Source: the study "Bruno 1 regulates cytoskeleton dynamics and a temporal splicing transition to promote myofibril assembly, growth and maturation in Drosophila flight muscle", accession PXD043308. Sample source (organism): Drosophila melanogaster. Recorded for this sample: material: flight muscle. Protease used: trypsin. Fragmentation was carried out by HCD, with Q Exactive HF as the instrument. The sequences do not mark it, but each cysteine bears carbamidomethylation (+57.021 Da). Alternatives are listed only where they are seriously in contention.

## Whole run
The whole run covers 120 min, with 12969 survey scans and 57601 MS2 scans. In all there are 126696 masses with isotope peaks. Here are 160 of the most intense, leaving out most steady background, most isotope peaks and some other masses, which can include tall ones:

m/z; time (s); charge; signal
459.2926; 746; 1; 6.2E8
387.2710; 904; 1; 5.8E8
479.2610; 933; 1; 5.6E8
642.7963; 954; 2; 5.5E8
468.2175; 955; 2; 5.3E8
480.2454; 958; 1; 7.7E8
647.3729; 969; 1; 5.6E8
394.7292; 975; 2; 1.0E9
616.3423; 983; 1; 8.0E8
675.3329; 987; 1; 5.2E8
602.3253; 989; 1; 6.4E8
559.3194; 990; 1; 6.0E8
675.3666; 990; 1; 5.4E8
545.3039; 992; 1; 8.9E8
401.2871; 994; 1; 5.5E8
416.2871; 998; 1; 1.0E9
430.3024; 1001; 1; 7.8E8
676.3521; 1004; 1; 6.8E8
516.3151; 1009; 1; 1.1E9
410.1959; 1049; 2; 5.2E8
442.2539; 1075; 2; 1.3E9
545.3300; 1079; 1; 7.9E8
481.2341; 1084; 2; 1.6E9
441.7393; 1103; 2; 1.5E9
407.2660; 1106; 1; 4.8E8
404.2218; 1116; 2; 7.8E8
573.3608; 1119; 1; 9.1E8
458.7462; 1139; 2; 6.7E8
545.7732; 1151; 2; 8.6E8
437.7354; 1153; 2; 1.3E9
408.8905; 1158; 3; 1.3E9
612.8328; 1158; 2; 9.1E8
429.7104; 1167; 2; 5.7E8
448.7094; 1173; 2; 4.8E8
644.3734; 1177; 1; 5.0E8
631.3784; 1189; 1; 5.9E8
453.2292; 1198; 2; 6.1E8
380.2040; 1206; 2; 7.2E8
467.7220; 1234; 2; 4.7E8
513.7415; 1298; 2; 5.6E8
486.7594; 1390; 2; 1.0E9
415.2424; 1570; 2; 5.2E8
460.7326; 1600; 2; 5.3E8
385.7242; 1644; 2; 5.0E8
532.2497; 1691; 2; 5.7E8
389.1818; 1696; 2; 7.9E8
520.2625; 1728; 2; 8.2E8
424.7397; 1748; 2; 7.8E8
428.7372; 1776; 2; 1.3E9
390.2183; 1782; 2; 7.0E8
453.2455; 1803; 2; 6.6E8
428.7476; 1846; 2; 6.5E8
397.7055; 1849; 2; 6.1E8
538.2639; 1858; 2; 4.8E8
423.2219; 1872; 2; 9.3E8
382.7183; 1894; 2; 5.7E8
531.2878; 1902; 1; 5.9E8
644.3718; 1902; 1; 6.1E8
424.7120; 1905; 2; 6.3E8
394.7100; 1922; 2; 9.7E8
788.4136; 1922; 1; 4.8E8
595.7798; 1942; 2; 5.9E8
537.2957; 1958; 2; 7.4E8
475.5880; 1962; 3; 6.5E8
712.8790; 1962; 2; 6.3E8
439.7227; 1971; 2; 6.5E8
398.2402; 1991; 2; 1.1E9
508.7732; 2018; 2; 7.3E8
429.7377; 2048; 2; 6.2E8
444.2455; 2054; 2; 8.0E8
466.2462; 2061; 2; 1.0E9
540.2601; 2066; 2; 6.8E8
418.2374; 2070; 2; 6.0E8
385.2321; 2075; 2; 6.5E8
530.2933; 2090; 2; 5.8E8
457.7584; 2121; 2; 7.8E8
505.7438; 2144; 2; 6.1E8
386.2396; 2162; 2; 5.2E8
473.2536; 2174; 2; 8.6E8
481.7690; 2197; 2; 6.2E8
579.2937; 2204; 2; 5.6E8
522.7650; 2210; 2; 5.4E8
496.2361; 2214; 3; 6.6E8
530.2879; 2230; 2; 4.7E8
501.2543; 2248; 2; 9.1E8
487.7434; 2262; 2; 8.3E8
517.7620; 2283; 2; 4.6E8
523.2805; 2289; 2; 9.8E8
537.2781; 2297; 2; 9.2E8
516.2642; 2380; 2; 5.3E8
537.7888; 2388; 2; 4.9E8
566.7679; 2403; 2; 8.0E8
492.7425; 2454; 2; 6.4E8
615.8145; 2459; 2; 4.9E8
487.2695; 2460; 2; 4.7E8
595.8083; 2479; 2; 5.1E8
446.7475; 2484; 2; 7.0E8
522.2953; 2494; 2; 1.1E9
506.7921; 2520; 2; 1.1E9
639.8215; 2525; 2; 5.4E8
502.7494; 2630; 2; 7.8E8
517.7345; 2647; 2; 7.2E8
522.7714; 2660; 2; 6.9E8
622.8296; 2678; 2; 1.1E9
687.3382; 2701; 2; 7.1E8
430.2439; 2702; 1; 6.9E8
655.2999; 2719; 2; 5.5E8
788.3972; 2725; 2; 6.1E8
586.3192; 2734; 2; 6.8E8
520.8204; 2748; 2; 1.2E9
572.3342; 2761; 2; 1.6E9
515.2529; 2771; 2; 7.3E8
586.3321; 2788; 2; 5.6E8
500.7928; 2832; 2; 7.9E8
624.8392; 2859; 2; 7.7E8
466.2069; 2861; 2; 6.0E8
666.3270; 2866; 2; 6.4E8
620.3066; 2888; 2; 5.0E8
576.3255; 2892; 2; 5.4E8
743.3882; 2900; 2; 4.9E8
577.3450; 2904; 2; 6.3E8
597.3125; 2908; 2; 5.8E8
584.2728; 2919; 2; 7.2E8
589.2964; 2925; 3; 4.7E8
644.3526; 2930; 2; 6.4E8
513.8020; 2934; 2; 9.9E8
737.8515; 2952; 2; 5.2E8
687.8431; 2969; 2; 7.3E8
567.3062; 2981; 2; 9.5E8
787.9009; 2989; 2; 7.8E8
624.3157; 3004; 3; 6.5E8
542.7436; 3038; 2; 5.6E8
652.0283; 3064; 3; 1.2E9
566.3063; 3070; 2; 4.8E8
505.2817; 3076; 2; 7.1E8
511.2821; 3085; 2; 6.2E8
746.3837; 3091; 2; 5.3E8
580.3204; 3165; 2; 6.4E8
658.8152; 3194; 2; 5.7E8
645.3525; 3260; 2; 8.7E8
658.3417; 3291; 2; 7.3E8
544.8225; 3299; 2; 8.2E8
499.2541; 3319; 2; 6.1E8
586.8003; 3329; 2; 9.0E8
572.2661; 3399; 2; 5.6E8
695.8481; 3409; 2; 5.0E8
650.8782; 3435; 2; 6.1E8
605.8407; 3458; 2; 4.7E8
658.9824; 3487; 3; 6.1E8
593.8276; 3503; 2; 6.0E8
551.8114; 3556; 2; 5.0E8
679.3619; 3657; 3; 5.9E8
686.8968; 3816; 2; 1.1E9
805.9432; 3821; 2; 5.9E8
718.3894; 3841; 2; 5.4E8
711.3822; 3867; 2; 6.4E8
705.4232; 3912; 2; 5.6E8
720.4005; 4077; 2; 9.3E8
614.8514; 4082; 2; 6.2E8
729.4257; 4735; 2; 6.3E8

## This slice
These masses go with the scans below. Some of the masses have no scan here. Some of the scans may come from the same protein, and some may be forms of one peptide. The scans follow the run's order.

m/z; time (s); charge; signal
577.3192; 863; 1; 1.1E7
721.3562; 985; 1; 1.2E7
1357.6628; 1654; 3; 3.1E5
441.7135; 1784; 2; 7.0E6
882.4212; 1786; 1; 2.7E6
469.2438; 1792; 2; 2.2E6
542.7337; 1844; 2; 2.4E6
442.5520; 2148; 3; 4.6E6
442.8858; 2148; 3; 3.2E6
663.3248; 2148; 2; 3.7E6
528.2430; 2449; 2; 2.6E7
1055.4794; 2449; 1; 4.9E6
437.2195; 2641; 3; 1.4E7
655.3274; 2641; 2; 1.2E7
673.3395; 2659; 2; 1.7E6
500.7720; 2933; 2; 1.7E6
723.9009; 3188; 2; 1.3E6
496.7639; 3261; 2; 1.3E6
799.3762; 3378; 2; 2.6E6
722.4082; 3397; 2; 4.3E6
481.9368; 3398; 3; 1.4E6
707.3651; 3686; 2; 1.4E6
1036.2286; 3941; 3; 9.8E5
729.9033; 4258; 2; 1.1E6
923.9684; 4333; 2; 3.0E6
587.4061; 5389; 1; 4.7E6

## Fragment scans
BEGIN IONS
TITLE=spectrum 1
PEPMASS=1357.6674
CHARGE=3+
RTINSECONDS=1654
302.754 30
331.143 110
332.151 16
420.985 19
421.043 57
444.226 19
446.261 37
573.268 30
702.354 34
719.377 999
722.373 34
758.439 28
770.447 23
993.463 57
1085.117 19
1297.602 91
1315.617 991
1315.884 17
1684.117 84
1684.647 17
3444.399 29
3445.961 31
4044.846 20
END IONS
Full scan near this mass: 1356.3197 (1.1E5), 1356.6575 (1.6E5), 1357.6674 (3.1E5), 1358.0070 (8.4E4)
Peptide: no peptide assigned

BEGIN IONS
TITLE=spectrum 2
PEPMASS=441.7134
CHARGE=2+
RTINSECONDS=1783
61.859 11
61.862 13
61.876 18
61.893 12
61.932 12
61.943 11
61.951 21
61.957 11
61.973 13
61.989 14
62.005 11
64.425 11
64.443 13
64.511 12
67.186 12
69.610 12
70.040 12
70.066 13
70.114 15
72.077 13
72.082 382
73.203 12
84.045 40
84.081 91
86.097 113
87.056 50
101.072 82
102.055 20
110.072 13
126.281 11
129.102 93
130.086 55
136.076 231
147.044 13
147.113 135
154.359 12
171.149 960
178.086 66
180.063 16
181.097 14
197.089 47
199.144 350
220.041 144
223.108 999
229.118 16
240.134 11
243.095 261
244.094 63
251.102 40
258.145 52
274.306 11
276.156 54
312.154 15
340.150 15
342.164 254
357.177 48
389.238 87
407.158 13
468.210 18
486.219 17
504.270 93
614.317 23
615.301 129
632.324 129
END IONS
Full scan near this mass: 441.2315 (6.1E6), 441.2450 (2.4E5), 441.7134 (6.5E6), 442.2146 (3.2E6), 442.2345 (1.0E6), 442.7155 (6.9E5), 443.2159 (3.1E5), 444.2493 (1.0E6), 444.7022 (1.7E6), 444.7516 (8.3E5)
Peptide: SYQDLEK 99%
Annotation: E-H2O immonium 84.05; K-NH3 immonium 84.08; L/I immonium 86.10; Q immonium 101.07; E immonium 102.06; y1-H2O 129.10; y1-NH3 130.09; Y immonium 136.08; y1 147.11; a2 223.11; b2 251.10; y2-H2O 258.15; y2 276.16; int(QDL) 357.18; y3 389.24; int(YQD) 407.16; int(QDLE) 486.22; y4 504.27; y5-H2O 614.32; y5-NH3 615.30; y5 632.32

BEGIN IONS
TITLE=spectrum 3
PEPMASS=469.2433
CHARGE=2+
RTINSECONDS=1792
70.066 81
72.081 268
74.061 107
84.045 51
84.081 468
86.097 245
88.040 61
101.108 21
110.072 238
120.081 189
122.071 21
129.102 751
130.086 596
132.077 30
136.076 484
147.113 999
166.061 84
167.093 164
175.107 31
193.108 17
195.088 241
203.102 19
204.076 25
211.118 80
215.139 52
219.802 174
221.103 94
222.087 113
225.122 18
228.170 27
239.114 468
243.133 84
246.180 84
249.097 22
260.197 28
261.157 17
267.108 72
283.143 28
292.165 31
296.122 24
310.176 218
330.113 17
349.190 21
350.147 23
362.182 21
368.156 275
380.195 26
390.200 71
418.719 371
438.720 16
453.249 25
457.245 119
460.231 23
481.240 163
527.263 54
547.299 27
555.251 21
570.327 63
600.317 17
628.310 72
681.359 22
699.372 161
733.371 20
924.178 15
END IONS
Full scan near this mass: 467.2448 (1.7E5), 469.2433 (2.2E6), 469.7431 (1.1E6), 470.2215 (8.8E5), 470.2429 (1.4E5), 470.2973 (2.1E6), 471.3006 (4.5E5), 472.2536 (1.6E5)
Peptide: THEIFYK 99%
Annotation: a1 74.06; E-H2O immonium 84.05; K-NH3 immonium 84.08; L/I immonium 86.10; K immonium 101.11; H immonium 110.07; F immonium 120.08; y1-H2O 129.10; y1-NH3 130.09; Y immonium 136.08; y1 147.11; a2 211.12; int(EI-CO) 215.14; b2-H2O 221.10; int(EI-H2O) 225.12; b2 239.11; int(EI) 243.13; int(HE-H2O) 249.10; int(HE) 267.11; y2-H2O 292.17; y2 310.18; b3-H2O 350.15; int(HEI-H2O) 362.18; b3 368.16; int(HEI) 380.20; int(EIF) 390.20; y6(2+) 418.72; y3 457.25; b4 481.24; int(HEIF) 527.26; y4 570.33; a5 600.32; b5 628.31; y5-H2O 681.36; y5 699.37

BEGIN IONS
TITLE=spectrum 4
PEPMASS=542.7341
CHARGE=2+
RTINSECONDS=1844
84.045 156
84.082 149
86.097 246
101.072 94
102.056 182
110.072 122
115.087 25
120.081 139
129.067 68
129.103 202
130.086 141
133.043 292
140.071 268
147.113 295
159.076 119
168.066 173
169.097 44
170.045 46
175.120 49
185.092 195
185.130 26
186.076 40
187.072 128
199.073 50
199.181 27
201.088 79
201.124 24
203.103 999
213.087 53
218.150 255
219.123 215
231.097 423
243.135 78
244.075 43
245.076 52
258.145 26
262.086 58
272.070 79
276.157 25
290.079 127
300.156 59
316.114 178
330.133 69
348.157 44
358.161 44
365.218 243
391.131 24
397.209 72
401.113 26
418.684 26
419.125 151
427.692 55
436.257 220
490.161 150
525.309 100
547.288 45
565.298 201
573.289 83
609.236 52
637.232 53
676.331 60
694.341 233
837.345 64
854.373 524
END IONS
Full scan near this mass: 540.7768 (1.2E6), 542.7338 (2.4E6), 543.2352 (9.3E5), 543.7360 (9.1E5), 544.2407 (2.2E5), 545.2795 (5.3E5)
Peptide: TECEEAFAK 99%
Annotation: E-H2O immonium 84.05; K-NH3 immonium 84.08; E immonium 102.06; F immonium 120.08; y1-H2O 129.10; y1-NH3 130.09; C(cam) immonium 133.04; y1 147.11; int(EA) 201.09; y2-NH3 201.12; a2 203.10; b2-H2O 213.09; y2 218.15; b2 231.10; int(EC-CO) 262.09; int(EC-H2O) 272.07; int(EC) 290.08; int(EAF) 348.16; y3 365.22; b3 391.13; int(ECE-H2O) 401.11; y7-H2O(2+) 418.68; int(ECE) 419.13; y7(2+) 427.69; y4 436.26; int(CEEA) 490.16; y5-H2O 547.29; y5 565.30; y6-H2O 676.33; y6 694.34; y7-NH3 837.35; y7 854.37

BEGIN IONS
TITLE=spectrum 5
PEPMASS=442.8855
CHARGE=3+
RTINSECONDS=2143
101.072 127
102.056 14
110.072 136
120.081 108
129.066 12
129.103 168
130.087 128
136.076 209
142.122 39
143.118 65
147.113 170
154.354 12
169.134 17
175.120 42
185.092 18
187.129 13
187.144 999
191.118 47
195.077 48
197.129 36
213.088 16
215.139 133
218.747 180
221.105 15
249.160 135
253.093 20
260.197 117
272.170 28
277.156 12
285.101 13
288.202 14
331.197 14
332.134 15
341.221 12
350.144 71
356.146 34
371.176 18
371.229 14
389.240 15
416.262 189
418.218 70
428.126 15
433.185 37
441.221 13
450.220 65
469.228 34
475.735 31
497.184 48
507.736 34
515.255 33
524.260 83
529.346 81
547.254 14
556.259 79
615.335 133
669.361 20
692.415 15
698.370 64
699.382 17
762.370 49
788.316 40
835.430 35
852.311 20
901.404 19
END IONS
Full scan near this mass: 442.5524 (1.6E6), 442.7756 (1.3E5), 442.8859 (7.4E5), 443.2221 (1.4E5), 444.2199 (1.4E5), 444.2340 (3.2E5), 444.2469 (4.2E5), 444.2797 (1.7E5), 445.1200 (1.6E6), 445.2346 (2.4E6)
Peptide: TLPDHM(+15.99)PEELK with an M+1 precursor 99%
Annotation: E immonium 102.06; H immonium 110.07; y1-H2O 129.10; y1-NH3 130.09; y1 147.11; int(PD-CO) 185.09; a2 187.14; b2-H2O 197.13; int(PD) 213.09; b2 215.14; int(DH) 253.09; y2 260.20; int(HM(+15.99)) 285.10; int(PDH) 350.14; int(PEE) 356.15; y9(3+) 371.18; y3-H2O 371.23; y3 389.24; y7-CH4SO(2+) 418.22; y7(2+) 450.22; int(PEEL) 469.23; y8-CH4SO(2+) 475.74; int(PDHM(+15.99)) 497.18; y8(2+) 507.74; y9-CH4SO(2+) 524.26; y9-H2O(2+) 547.25; y9(2+) 556.26; y5 615.34; y6-CH4SO 698.37; y6 762.37; y7-CH4SO 835.43

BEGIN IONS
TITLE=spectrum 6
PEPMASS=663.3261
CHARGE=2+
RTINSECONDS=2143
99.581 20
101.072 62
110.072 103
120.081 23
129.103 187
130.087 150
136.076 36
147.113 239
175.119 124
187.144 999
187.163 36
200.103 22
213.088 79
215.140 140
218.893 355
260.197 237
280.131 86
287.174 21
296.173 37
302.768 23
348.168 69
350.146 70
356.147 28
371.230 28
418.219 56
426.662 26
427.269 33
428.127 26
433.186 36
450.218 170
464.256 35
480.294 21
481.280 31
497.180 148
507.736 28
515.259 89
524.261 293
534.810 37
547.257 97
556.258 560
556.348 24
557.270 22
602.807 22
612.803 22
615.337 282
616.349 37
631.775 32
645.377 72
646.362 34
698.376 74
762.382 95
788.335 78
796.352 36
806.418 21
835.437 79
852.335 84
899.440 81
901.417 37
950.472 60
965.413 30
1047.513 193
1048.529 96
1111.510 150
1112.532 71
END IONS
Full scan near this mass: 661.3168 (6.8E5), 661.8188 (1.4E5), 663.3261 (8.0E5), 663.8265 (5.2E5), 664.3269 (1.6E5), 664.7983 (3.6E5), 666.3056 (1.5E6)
Peptide: TLPDHM(+15.99)PEELK 99%
Annotation: H immonium 110.07; y1-H2O 129.10; y1-NH3 130.09; y1 147.11; a2 187.14; int(PD) 213.09; b2 215.14; y2 260.20; int(PDH) 350.15; int(PEE) 356.15; y3-H2O 371.23; y7-CH4SO(2+) 418.22; y7(2+) 450.22; int(PDHM(+15.99)) 497.18; y8(2+) 507.74; y9-CH4SO(2+) 524.26; y9-H2O(2+) 547.26; y9(2+) 556.26; y10(2+) 612.80; y5 615.34; y6-CH4SO 698.38; y6 762.38; y7-CH4SO 835.44; y7 899.44; y9-CH4SO 1047.51; y9 1111.51

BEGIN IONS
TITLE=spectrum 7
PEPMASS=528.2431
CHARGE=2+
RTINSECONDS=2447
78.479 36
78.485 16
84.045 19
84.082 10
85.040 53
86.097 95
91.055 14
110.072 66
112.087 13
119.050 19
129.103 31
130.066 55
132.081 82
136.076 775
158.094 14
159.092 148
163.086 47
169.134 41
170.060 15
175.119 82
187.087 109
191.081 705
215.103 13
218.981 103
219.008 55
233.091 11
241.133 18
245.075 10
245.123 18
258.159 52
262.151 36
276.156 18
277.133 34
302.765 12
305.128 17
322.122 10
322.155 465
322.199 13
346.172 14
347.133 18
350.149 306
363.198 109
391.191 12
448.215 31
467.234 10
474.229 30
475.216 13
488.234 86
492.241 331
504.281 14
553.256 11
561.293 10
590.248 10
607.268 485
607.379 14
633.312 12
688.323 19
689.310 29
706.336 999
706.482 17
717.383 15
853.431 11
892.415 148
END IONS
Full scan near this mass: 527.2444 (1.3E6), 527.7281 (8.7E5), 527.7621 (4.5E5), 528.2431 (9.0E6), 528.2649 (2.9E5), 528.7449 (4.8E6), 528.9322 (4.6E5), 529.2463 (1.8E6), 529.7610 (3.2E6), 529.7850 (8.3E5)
Peptide: YWVDETSR 99%
Annotation: E-H2O immonium 84.05; R-NH3 immonium 112.09; Y immonium 136.08; y1-NH3 158.09; W immonium 159.09; y1 175.12; int(VD) 215.10; int(DE) 245.08; y2-NH3 245.12; y2 262.15; a2 322.16; y3-NH3 346.17; b2 350.15; y3 363.20; y4-H2O 474.23; y4-NH3 475.22; y4 492.24; y5 607.27; y6-H2O 688.32; y6-NH3 689.31; y6 706.34; y7 892.42

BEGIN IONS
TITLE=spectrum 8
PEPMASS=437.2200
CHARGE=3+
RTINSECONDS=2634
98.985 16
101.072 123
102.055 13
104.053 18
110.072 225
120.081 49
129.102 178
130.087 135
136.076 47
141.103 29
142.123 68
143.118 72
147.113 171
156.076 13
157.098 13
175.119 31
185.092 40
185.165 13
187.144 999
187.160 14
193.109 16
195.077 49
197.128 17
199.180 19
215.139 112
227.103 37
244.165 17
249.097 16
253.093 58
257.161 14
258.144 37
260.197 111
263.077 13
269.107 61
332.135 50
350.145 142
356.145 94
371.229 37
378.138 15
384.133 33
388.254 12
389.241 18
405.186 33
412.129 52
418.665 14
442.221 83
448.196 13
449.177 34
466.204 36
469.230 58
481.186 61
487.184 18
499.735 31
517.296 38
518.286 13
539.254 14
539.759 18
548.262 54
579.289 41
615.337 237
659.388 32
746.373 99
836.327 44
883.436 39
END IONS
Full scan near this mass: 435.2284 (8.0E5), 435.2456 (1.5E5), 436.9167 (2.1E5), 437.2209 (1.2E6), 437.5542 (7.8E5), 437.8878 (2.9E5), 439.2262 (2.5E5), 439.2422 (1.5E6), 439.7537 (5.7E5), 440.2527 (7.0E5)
Compared with scan 6, this peptide measures about 16.00 Da lighter. The peaks in common include that scan's b2, y1, y2 and y5. Shifted by that mass, divided by the ion's charge: scan 6's y6 to 746.37, y7 to 883.44, y7(2+) to 442.22, y8(2+) to 499.74, y9(2+) to 548.26.
Peptide: TLPDHMPEELK 99%
Annotation: E immonium 102.06; M immonium 104.05; H immonium 110.07; y1-H2O 129.10; y1-NH3 130.09; y1 147.11; a2 187.14; b2-H2O 197.13; b2 215.14; int(PE) 227.10; int(DH) 253.09; y2 260.20; int(HM) 269.11; int(PDH) 350.15; int(PEE) 356.15; y3-H2O 371.23; int(DHM) 384.13; y3 389.24; y7(2+) 442.22; int(PEEL) 469.23; int(PDHM) 481.19; int(MPEE) 487.18; y8(2+) 499.74; y4 518.29; y9-H2O(2+) 539.25; y9-H2O(2+)+i 539.76; y9(2+) 548.26; y5 615.34; y6 746.37; y7 883.44

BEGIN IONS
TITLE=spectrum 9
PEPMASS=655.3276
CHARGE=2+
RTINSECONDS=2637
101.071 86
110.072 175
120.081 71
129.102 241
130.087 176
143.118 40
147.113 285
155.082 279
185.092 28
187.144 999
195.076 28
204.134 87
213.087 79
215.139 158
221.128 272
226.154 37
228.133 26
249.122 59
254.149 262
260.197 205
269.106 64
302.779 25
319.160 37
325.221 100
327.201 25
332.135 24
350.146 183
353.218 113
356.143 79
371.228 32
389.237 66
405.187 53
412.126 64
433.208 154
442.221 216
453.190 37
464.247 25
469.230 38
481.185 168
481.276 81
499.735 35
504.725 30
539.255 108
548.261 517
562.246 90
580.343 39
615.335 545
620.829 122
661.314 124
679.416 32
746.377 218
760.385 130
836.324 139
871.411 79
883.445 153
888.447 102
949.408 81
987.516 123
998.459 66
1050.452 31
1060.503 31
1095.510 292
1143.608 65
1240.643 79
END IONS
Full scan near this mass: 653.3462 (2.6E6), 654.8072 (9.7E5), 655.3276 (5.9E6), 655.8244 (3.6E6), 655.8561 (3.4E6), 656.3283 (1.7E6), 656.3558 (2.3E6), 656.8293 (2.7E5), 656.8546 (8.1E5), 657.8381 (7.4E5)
Same neutral mass as scan 8, in a different charge state and at about the same time. Recurring here: scan 8's y1, y2, y3, y5, y6, y7(2+), y8(2+) and y9(2+).
Peptide: TLPDHMPEELK 99%
Annotation: H immonium 110.07; y1-H2O 129.10; y1-NH3 130.09; y1 147.11; int(PD-CO) 185.09; a2 187.14; int(PD) 213.09; b2 215.14; y2 260.20; int(HM) 269.11; int(PDH) 350.15; int(PEE) 356.14; y3-H2O 371.23; y3 389.24; y7(2+) 442.22; int(PEEL) 469.23; int(PDHM) 481.19; y8(2+) 499.74; y9-H2O(2+) 539.26; y9(2+) 548.26; y5 615.34; y6 746.38; y8 998.46; b9 1050.45; y9 1095.51

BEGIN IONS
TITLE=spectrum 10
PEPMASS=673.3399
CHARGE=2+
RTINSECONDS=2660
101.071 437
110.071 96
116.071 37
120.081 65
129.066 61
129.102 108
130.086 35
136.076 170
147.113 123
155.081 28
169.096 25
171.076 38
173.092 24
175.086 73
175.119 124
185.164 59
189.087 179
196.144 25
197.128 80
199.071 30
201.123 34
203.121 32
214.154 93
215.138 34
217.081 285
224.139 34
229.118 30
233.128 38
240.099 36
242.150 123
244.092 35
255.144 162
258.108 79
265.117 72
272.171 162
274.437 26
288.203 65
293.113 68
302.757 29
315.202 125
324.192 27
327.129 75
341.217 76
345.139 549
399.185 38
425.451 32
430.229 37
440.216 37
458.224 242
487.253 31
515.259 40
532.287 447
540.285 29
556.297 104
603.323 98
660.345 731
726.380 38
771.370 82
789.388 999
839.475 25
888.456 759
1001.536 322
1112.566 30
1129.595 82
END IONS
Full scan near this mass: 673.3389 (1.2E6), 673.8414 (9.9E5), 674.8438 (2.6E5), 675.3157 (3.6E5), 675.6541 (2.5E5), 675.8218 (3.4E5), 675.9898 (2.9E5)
Peptide: SEQLVEGAPYPR 99%
Annotation: Q immonium 101.07; int(GA) 129.07; Y immonium 136.08; int(AP) 169.10; y1 175.12; a2 189.09; b2-H2O 199.07; int(VE-CO) 201.12; int(QL-CO) 214.15; b2 217.08; int(VE) 229.12; int(EQ-H2O) 240.10; int(QL) 242.15; y2-NH3 255.14; int(EQ) 258.11; y2 272.17; b3-H2O 327.13; int(QLV) 341.22; b3 345.14; a4 430.23; b4-H2O 440.22; b4 458.22; y4-NH3 515.26; y4 532.29; y10-H2O(2+) 556.30; y5 603.32; y6 660.35; y7-H2O 771.37; y7 789.39; y8 888.46; y9 1001.54; y10-NH3 1112.57; y10 1129.60

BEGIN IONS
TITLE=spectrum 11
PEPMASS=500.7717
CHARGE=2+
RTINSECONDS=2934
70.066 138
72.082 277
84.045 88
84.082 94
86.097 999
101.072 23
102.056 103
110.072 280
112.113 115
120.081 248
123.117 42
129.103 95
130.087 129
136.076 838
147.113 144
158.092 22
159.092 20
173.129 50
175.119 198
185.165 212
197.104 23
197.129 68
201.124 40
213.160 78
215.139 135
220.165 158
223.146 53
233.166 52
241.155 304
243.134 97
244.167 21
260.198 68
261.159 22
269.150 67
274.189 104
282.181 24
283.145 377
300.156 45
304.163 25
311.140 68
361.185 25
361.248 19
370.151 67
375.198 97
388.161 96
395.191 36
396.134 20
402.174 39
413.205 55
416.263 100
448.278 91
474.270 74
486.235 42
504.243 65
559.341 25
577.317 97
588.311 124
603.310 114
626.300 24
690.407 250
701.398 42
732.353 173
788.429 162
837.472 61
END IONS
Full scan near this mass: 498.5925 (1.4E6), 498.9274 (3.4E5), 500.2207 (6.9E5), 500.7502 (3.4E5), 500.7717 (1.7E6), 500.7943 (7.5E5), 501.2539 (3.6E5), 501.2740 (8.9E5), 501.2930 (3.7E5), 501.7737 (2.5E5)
Peptide: YFLESTIK 99%
Annotation: E-H2O immonium 84.05; K-NH3 immonium 84.08; L/I immonium 86.10; E immonium 102.06; F immonium 120.08; y1-H2O 129.10; y1-NH3 130.09; Y immonium 136.08; y1 147.11; int(TI-H2O) 197.13; int(TI) 215.14; int(FL-CO) 233.17; int(LE) 243.13; y2 260.20; int(FL) 261.16; a2 283.15; b2 311.14; y3 361.25; y4 448.28; y5 577.32; y6 690.41; y7 837.47

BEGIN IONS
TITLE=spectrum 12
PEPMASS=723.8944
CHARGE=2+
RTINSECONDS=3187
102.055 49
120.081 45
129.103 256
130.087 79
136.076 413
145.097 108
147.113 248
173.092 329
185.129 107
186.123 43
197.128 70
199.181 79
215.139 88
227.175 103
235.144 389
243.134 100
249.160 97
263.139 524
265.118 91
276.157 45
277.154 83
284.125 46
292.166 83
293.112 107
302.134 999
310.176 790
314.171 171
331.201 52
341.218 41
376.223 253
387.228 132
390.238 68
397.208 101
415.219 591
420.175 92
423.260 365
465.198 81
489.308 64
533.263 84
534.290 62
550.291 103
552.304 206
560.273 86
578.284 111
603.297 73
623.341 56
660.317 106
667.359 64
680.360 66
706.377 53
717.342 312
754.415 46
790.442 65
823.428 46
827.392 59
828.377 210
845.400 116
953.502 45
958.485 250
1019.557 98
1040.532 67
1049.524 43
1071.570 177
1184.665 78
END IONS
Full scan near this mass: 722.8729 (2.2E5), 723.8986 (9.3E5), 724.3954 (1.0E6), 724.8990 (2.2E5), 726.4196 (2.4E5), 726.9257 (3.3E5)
Peptide: VYILLQGGPTEEK 99%
Annotation: E immonium 102.06; y1-H2O 129.10; y1-NH3 130.09; Y immonium 136.08; y1 147.11; a2 235.14; b2 263.14; y2 276.16; b3 376.22; int(YIL) 390.24; b4 489.31; y5 603.30; y6 660.32; y7 717.34; y8-H2O 827.39; y8-NH3 828.38; y8 845.40; y9 958.49; y10 1071.57

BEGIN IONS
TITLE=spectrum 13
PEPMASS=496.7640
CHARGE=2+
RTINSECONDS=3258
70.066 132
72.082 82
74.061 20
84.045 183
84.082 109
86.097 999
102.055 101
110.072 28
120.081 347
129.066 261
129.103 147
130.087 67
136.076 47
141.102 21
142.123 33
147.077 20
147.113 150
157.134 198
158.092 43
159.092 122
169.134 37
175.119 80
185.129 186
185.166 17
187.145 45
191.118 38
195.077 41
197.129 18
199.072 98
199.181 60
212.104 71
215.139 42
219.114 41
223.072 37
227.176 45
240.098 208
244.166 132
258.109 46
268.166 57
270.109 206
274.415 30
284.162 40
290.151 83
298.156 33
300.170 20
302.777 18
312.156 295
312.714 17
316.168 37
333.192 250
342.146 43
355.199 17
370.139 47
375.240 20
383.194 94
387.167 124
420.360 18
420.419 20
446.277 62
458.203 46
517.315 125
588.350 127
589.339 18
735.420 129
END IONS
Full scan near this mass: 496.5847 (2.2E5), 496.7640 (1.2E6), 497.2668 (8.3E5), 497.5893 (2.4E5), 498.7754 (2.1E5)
Peptide: EQFAALWK 99%
Annotation: E-H2O immonium 84.05; K-NH3 immonium 84.08; L/I immonium 86.10; a1 102.06; F immonium 120.08; y1-H2O 129.10; y1-NH3 130.09; y1 147.11; int(AL-CO) 157.13; W immonium 159.09; int(AL) 185.13; int(FA-CO) 191.12; int(FA) 219.11; b2-H2O 240.10; b2 258.11; int(FAA) 290.15; int(LW) 300.17; y2-NH3 316.17; y2 333.19; b3-H2O 387.17; y3 446.28; b4-H2O 458.20; y4 517.32; y5 588.35; y6 735.42

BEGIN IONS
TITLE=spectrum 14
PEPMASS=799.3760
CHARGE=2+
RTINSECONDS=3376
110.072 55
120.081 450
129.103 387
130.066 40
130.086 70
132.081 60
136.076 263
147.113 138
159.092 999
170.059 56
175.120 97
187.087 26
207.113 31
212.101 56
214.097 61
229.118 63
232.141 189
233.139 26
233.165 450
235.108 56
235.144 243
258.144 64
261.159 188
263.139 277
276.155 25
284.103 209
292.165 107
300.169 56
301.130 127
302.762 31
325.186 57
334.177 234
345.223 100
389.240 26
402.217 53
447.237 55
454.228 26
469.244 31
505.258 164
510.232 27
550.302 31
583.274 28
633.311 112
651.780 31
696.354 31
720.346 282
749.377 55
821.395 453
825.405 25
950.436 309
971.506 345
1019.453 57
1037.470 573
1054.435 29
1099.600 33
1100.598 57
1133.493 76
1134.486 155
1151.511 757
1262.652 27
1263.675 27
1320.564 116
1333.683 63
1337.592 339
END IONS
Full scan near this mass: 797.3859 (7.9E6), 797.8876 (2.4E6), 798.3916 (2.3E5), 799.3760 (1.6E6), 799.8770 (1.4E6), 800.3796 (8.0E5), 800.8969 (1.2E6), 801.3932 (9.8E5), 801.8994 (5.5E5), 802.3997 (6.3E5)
Peptide: FLWNSETSQCLGR 99%
Annotation: F immonium 120.08; W immonium 159.09; y1 175.12; y2 232.14; a2 233.17; b2 261.16; int(LW) 300.17; int(WN) 301.13; y3 345.22; b3 447.24; y4 505.26; y9-H2O(2+) 510.23; y5 633.31; y6 720.35; y7 821.40; y8 950.44; y9-H2O 1019.45; y9 1037.47; y10-H2O 1133.49; y10-NH3 1134.49; y10 1151.51; y11-NH3 1320.56; y11 1337.59

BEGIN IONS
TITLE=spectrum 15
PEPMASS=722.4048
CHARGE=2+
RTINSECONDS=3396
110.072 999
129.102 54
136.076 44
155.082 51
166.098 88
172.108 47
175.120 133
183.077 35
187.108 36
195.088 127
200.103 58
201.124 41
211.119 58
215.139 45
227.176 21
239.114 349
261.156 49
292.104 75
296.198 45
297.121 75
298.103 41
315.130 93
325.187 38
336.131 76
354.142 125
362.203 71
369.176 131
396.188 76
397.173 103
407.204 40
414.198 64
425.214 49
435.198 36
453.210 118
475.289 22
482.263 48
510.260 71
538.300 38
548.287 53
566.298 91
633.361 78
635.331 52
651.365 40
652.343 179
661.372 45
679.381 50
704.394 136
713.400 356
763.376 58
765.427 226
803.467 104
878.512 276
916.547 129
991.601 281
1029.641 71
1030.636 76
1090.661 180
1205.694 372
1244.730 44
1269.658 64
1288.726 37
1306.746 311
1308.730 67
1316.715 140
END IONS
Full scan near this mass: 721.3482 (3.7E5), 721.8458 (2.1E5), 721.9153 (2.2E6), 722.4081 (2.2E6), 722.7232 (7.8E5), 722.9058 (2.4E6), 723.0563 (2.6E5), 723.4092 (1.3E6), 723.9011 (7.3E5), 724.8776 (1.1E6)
Peptide: HTDVLILSQYVR 99%
Annotation: H immonium 110.07; Y immonium 136.08; y1 175.12; int(LS) 201.12; a2 211.12; int(LI) 227.18; b2 239.11; b3-H2O 336.13; b3 354.14; a4 425.21; b4-H2O 435.20; b4 453.21; a5 538.30; b5-H2O 548.29; b5 566.30; y5 652.34; b6-H2O 661.37; b6 679.38; prec-H2O(2+) 713.40; y6 765.43; y7 878.51; y8 991.60; y9 1090.66; y10 1205.69; y11-H2O 1288.73; y11 1306.75

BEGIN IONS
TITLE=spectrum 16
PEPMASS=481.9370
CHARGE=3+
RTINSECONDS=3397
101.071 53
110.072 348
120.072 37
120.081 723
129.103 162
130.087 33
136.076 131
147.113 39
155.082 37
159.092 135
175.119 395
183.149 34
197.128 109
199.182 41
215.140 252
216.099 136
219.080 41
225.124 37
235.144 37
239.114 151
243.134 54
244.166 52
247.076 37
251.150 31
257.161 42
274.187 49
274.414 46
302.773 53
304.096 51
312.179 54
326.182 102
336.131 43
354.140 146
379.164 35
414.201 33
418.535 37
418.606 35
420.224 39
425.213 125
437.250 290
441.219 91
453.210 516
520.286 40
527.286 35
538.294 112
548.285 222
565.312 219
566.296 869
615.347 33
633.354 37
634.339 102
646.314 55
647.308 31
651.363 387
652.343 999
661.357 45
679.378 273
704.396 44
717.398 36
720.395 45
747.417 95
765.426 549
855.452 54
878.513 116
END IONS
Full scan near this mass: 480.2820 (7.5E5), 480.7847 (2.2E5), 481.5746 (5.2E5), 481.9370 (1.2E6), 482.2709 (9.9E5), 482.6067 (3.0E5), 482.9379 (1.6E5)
The same neutral mass as scan 15, at another charge and at about the same time. Recurring here: that scan's b3, b4, b5, b6, y1, y5, y6 and y7.
Peptide: HTDVLILSQYVR 99%
Annotation: Q immonium 101.07; H immonium 110.07; Y immonium 136.08; y1 175.12; int(SQ) 216.10; b2 239.11; y2-NH3 257.16; y2 274.19; b3-H2O 336.13; b3 354.14; int(SQY) 379.16; y3-NH3 420.22; a4 425.21; y3 437.25; b4 453.21; b5-H2O 548.29; y4 565.31; b5 566.30; y5-H2O 634.34; y5 652.34; b6 679.38; y6-H2O 747.42; y6 765.43; y7 878.51

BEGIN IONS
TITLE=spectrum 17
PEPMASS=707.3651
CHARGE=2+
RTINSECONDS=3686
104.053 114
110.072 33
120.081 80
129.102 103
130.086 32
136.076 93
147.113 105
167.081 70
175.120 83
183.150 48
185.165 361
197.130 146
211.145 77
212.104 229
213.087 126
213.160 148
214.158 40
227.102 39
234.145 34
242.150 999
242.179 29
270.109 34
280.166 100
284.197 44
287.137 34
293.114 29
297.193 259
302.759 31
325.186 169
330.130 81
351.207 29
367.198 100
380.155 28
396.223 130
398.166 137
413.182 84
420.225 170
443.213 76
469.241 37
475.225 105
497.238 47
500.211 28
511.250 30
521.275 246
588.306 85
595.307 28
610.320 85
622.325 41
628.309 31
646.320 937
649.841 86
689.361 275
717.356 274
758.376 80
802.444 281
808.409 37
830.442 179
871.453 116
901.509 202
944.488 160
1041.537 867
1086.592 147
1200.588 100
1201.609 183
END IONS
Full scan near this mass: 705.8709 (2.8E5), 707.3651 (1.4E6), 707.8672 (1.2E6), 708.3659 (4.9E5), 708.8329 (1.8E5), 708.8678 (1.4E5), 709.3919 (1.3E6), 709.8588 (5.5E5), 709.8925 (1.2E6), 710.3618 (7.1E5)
Peptide: AGLMPNLAPEWSK 99%
Annotation: M immonium 104.05; y1-H2O 129.10; y1-NH3 130.09; y1 147.11; int(PN) 212.10; a3 214.16; int(PE) 227.10; y2 234.15; b3 242.15; int(PNL) 325.19; int(PNLA) 396.22; int(PEW) 413.18; y3 420.23; int(PEWS) 500.21; y9(2+) 521.28; int(PNLAPE) 622.33; y5-H2O 628.31; y5 646.32; y6 717.36; y7 830.44; y8 944.49; y9 1041.54
Apparently also in the isolation window: LVDDVIYEVYGK, charge 2, m/z 706.87; its peaks: b2 213.16; y3 367.20; b4 443.21; y5 595.31; y6 758.38; y7 871.45

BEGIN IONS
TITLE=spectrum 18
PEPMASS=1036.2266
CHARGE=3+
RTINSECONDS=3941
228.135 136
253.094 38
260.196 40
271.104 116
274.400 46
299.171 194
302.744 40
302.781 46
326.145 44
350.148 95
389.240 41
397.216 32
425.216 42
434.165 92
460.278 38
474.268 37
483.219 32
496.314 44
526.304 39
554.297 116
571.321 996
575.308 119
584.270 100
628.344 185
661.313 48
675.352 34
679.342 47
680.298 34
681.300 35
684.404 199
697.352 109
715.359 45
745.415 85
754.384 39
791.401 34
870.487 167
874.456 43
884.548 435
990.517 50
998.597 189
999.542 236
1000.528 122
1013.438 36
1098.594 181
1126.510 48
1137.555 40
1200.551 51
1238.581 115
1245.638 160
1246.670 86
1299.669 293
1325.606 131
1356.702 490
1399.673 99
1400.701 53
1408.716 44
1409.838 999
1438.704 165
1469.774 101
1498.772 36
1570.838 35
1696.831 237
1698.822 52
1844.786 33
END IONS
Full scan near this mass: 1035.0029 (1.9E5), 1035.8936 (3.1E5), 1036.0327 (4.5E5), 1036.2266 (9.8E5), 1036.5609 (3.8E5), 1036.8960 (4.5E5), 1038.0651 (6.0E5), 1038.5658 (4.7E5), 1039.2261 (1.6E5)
Peptide: no confident match

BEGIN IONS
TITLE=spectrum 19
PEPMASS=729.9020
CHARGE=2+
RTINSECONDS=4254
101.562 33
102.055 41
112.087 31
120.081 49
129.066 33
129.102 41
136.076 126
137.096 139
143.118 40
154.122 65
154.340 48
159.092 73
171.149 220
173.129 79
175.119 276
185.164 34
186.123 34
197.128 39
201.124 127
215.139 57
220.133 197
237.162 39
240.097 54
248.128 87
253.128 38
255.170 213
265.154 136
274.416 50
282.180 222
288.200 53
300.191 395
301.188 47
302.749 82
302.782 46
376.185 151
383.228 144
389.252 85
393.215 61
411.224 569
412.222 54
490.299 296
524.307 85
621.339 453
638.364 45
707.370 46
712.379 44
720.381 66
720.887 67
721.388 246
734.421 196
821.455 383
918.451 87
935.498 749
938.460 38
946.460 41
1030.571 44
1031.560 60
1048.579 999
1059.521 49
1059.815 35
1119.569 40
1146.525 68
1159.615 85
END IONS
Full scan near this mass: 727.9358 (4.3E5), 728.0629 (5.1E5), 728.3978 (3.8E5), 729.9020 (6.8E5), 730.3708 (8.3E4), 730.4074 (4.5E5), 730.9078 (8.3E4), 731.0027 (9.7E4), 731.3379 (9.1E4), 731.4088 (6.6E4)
Peptide: unassigned

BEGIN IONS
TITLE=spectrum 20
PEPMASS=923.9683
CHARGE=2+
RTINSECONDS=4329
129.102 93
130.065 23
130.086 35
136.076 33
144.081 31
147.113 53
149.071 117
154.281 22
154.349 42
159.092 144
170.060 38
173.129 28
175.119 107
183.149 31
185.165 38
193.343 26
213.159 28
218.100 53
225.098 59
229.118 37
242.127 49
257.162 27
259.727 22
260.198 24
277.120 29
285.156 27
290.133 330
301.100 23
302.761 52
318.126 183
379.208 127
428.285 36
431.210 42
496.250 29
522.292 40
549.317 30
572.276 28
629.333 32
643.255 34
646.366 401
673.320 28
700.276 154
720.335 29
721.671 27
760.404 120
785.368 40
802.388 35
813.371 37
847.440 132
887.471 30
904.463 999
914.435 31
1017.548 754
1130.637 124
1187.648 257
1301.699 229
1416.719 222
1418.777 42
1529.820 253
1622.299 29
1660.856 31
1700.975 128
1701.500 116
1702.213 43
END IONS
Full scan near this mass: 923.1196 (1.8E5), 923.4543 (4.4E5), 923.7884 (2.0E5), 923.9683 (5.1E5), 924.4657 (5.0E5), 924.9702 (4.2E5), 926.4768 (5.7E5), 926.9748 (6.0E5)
Peptide: WMLDNGLIGSNPGLGFR 99%
Annotation: W immonium 159.09; y1 175.12; int(LD) 229.12; int(NGL) 285.16; a2 290.13; b2 318.13; y3 379.21; b3 431.21; y5 549.32; y6-NH3 629.33; b5-NH3 643.26; y6 646.37; b6-NH3 700.28; y7 760.40; b7-NH3 813.37; y8 847.44; y9 904.46; y10 1017.55; y11 1130.64; y12 1187.65; y13 1301.70; y14 1416.72; y15 1529.82; y16 1660.86

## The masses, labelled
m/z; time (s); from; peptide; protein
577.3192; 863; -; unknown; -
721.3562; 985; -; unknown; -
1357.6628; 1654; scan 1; unknown; -
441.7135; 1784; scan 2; SYQDLEK; nrv3
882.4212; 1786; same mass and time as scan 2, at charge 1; SYQDLEK; nrv3
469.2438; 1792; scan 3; THEIFYK; if
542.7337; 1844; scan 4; TECEEAFAK; Scp2
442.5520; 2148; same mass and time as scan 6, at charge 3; TLPDHM(+15.99)PEELK; nrv3
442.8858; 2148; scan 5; TLPDHM(+15.99)PEELK with an M+1 precursor; nrv3
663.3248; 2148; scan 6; TLPDHM(+15.99)PEELK; nrv3
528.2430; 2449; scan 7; YWVDETSR; nrv3
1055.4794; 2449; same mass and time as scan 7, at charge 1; YWVDETSR; nrv3
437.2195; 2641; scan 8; TLPDHMPEELK; nrv3
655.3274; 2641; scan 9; TLPDHMPEELK; nrv3
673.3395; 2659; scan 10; SEQLVEGAPYPR; if
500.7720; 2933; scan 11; YFLESTIK; mRpS18A
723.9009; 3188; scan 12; VYILLQGGPTEEK; if
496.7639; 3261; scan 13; EQFAALWK; Scp2
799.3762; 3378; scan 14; FLWNSETSQCLGR; nrv3
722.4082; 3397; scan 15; HTDVLILSQYVR; mRpS18A
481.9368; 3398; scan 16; HTDVLILSQYVR; mRpS18A
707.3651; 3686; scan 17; AGLMPNLAPEWSK; mRpS18A
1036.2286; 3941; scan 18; unknown; -
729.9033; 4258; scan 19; unknown; -
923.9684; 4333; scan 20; WMLDNGLIGSNPGLGFR; nrv3
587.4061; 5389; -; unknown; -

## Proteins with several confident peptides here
- Scans 2, 5, 6, 7, 8, 9, 14 and 20: 5 peptides of FI04632p (nrv3, Q7JS69). These scans cover residues 25-37, 78-94, 119-126, 130-136 and 199-209 of its 311 residues.
- Scans 3, 10 and 12: 3 peptides of Integrin alpha-PS2 (if, P12080). These scans cover residues 371-383, 453-464 and 1324-1330 of its 1396 residues.
- Scans 4 and 13: 2 peptides of Calcium-binding protein (Scp2, O16158). These scans cover residues 137-145 and 156-163 of its 184 residues.
- Scans 11, 15, 16 and 17: 3 peptides of Large ribosomal subunit protein mL66 (mRpS18A, Q8IGA1). These scans cover residues 78-89, 120-132 and 147-154 of its 155 residues.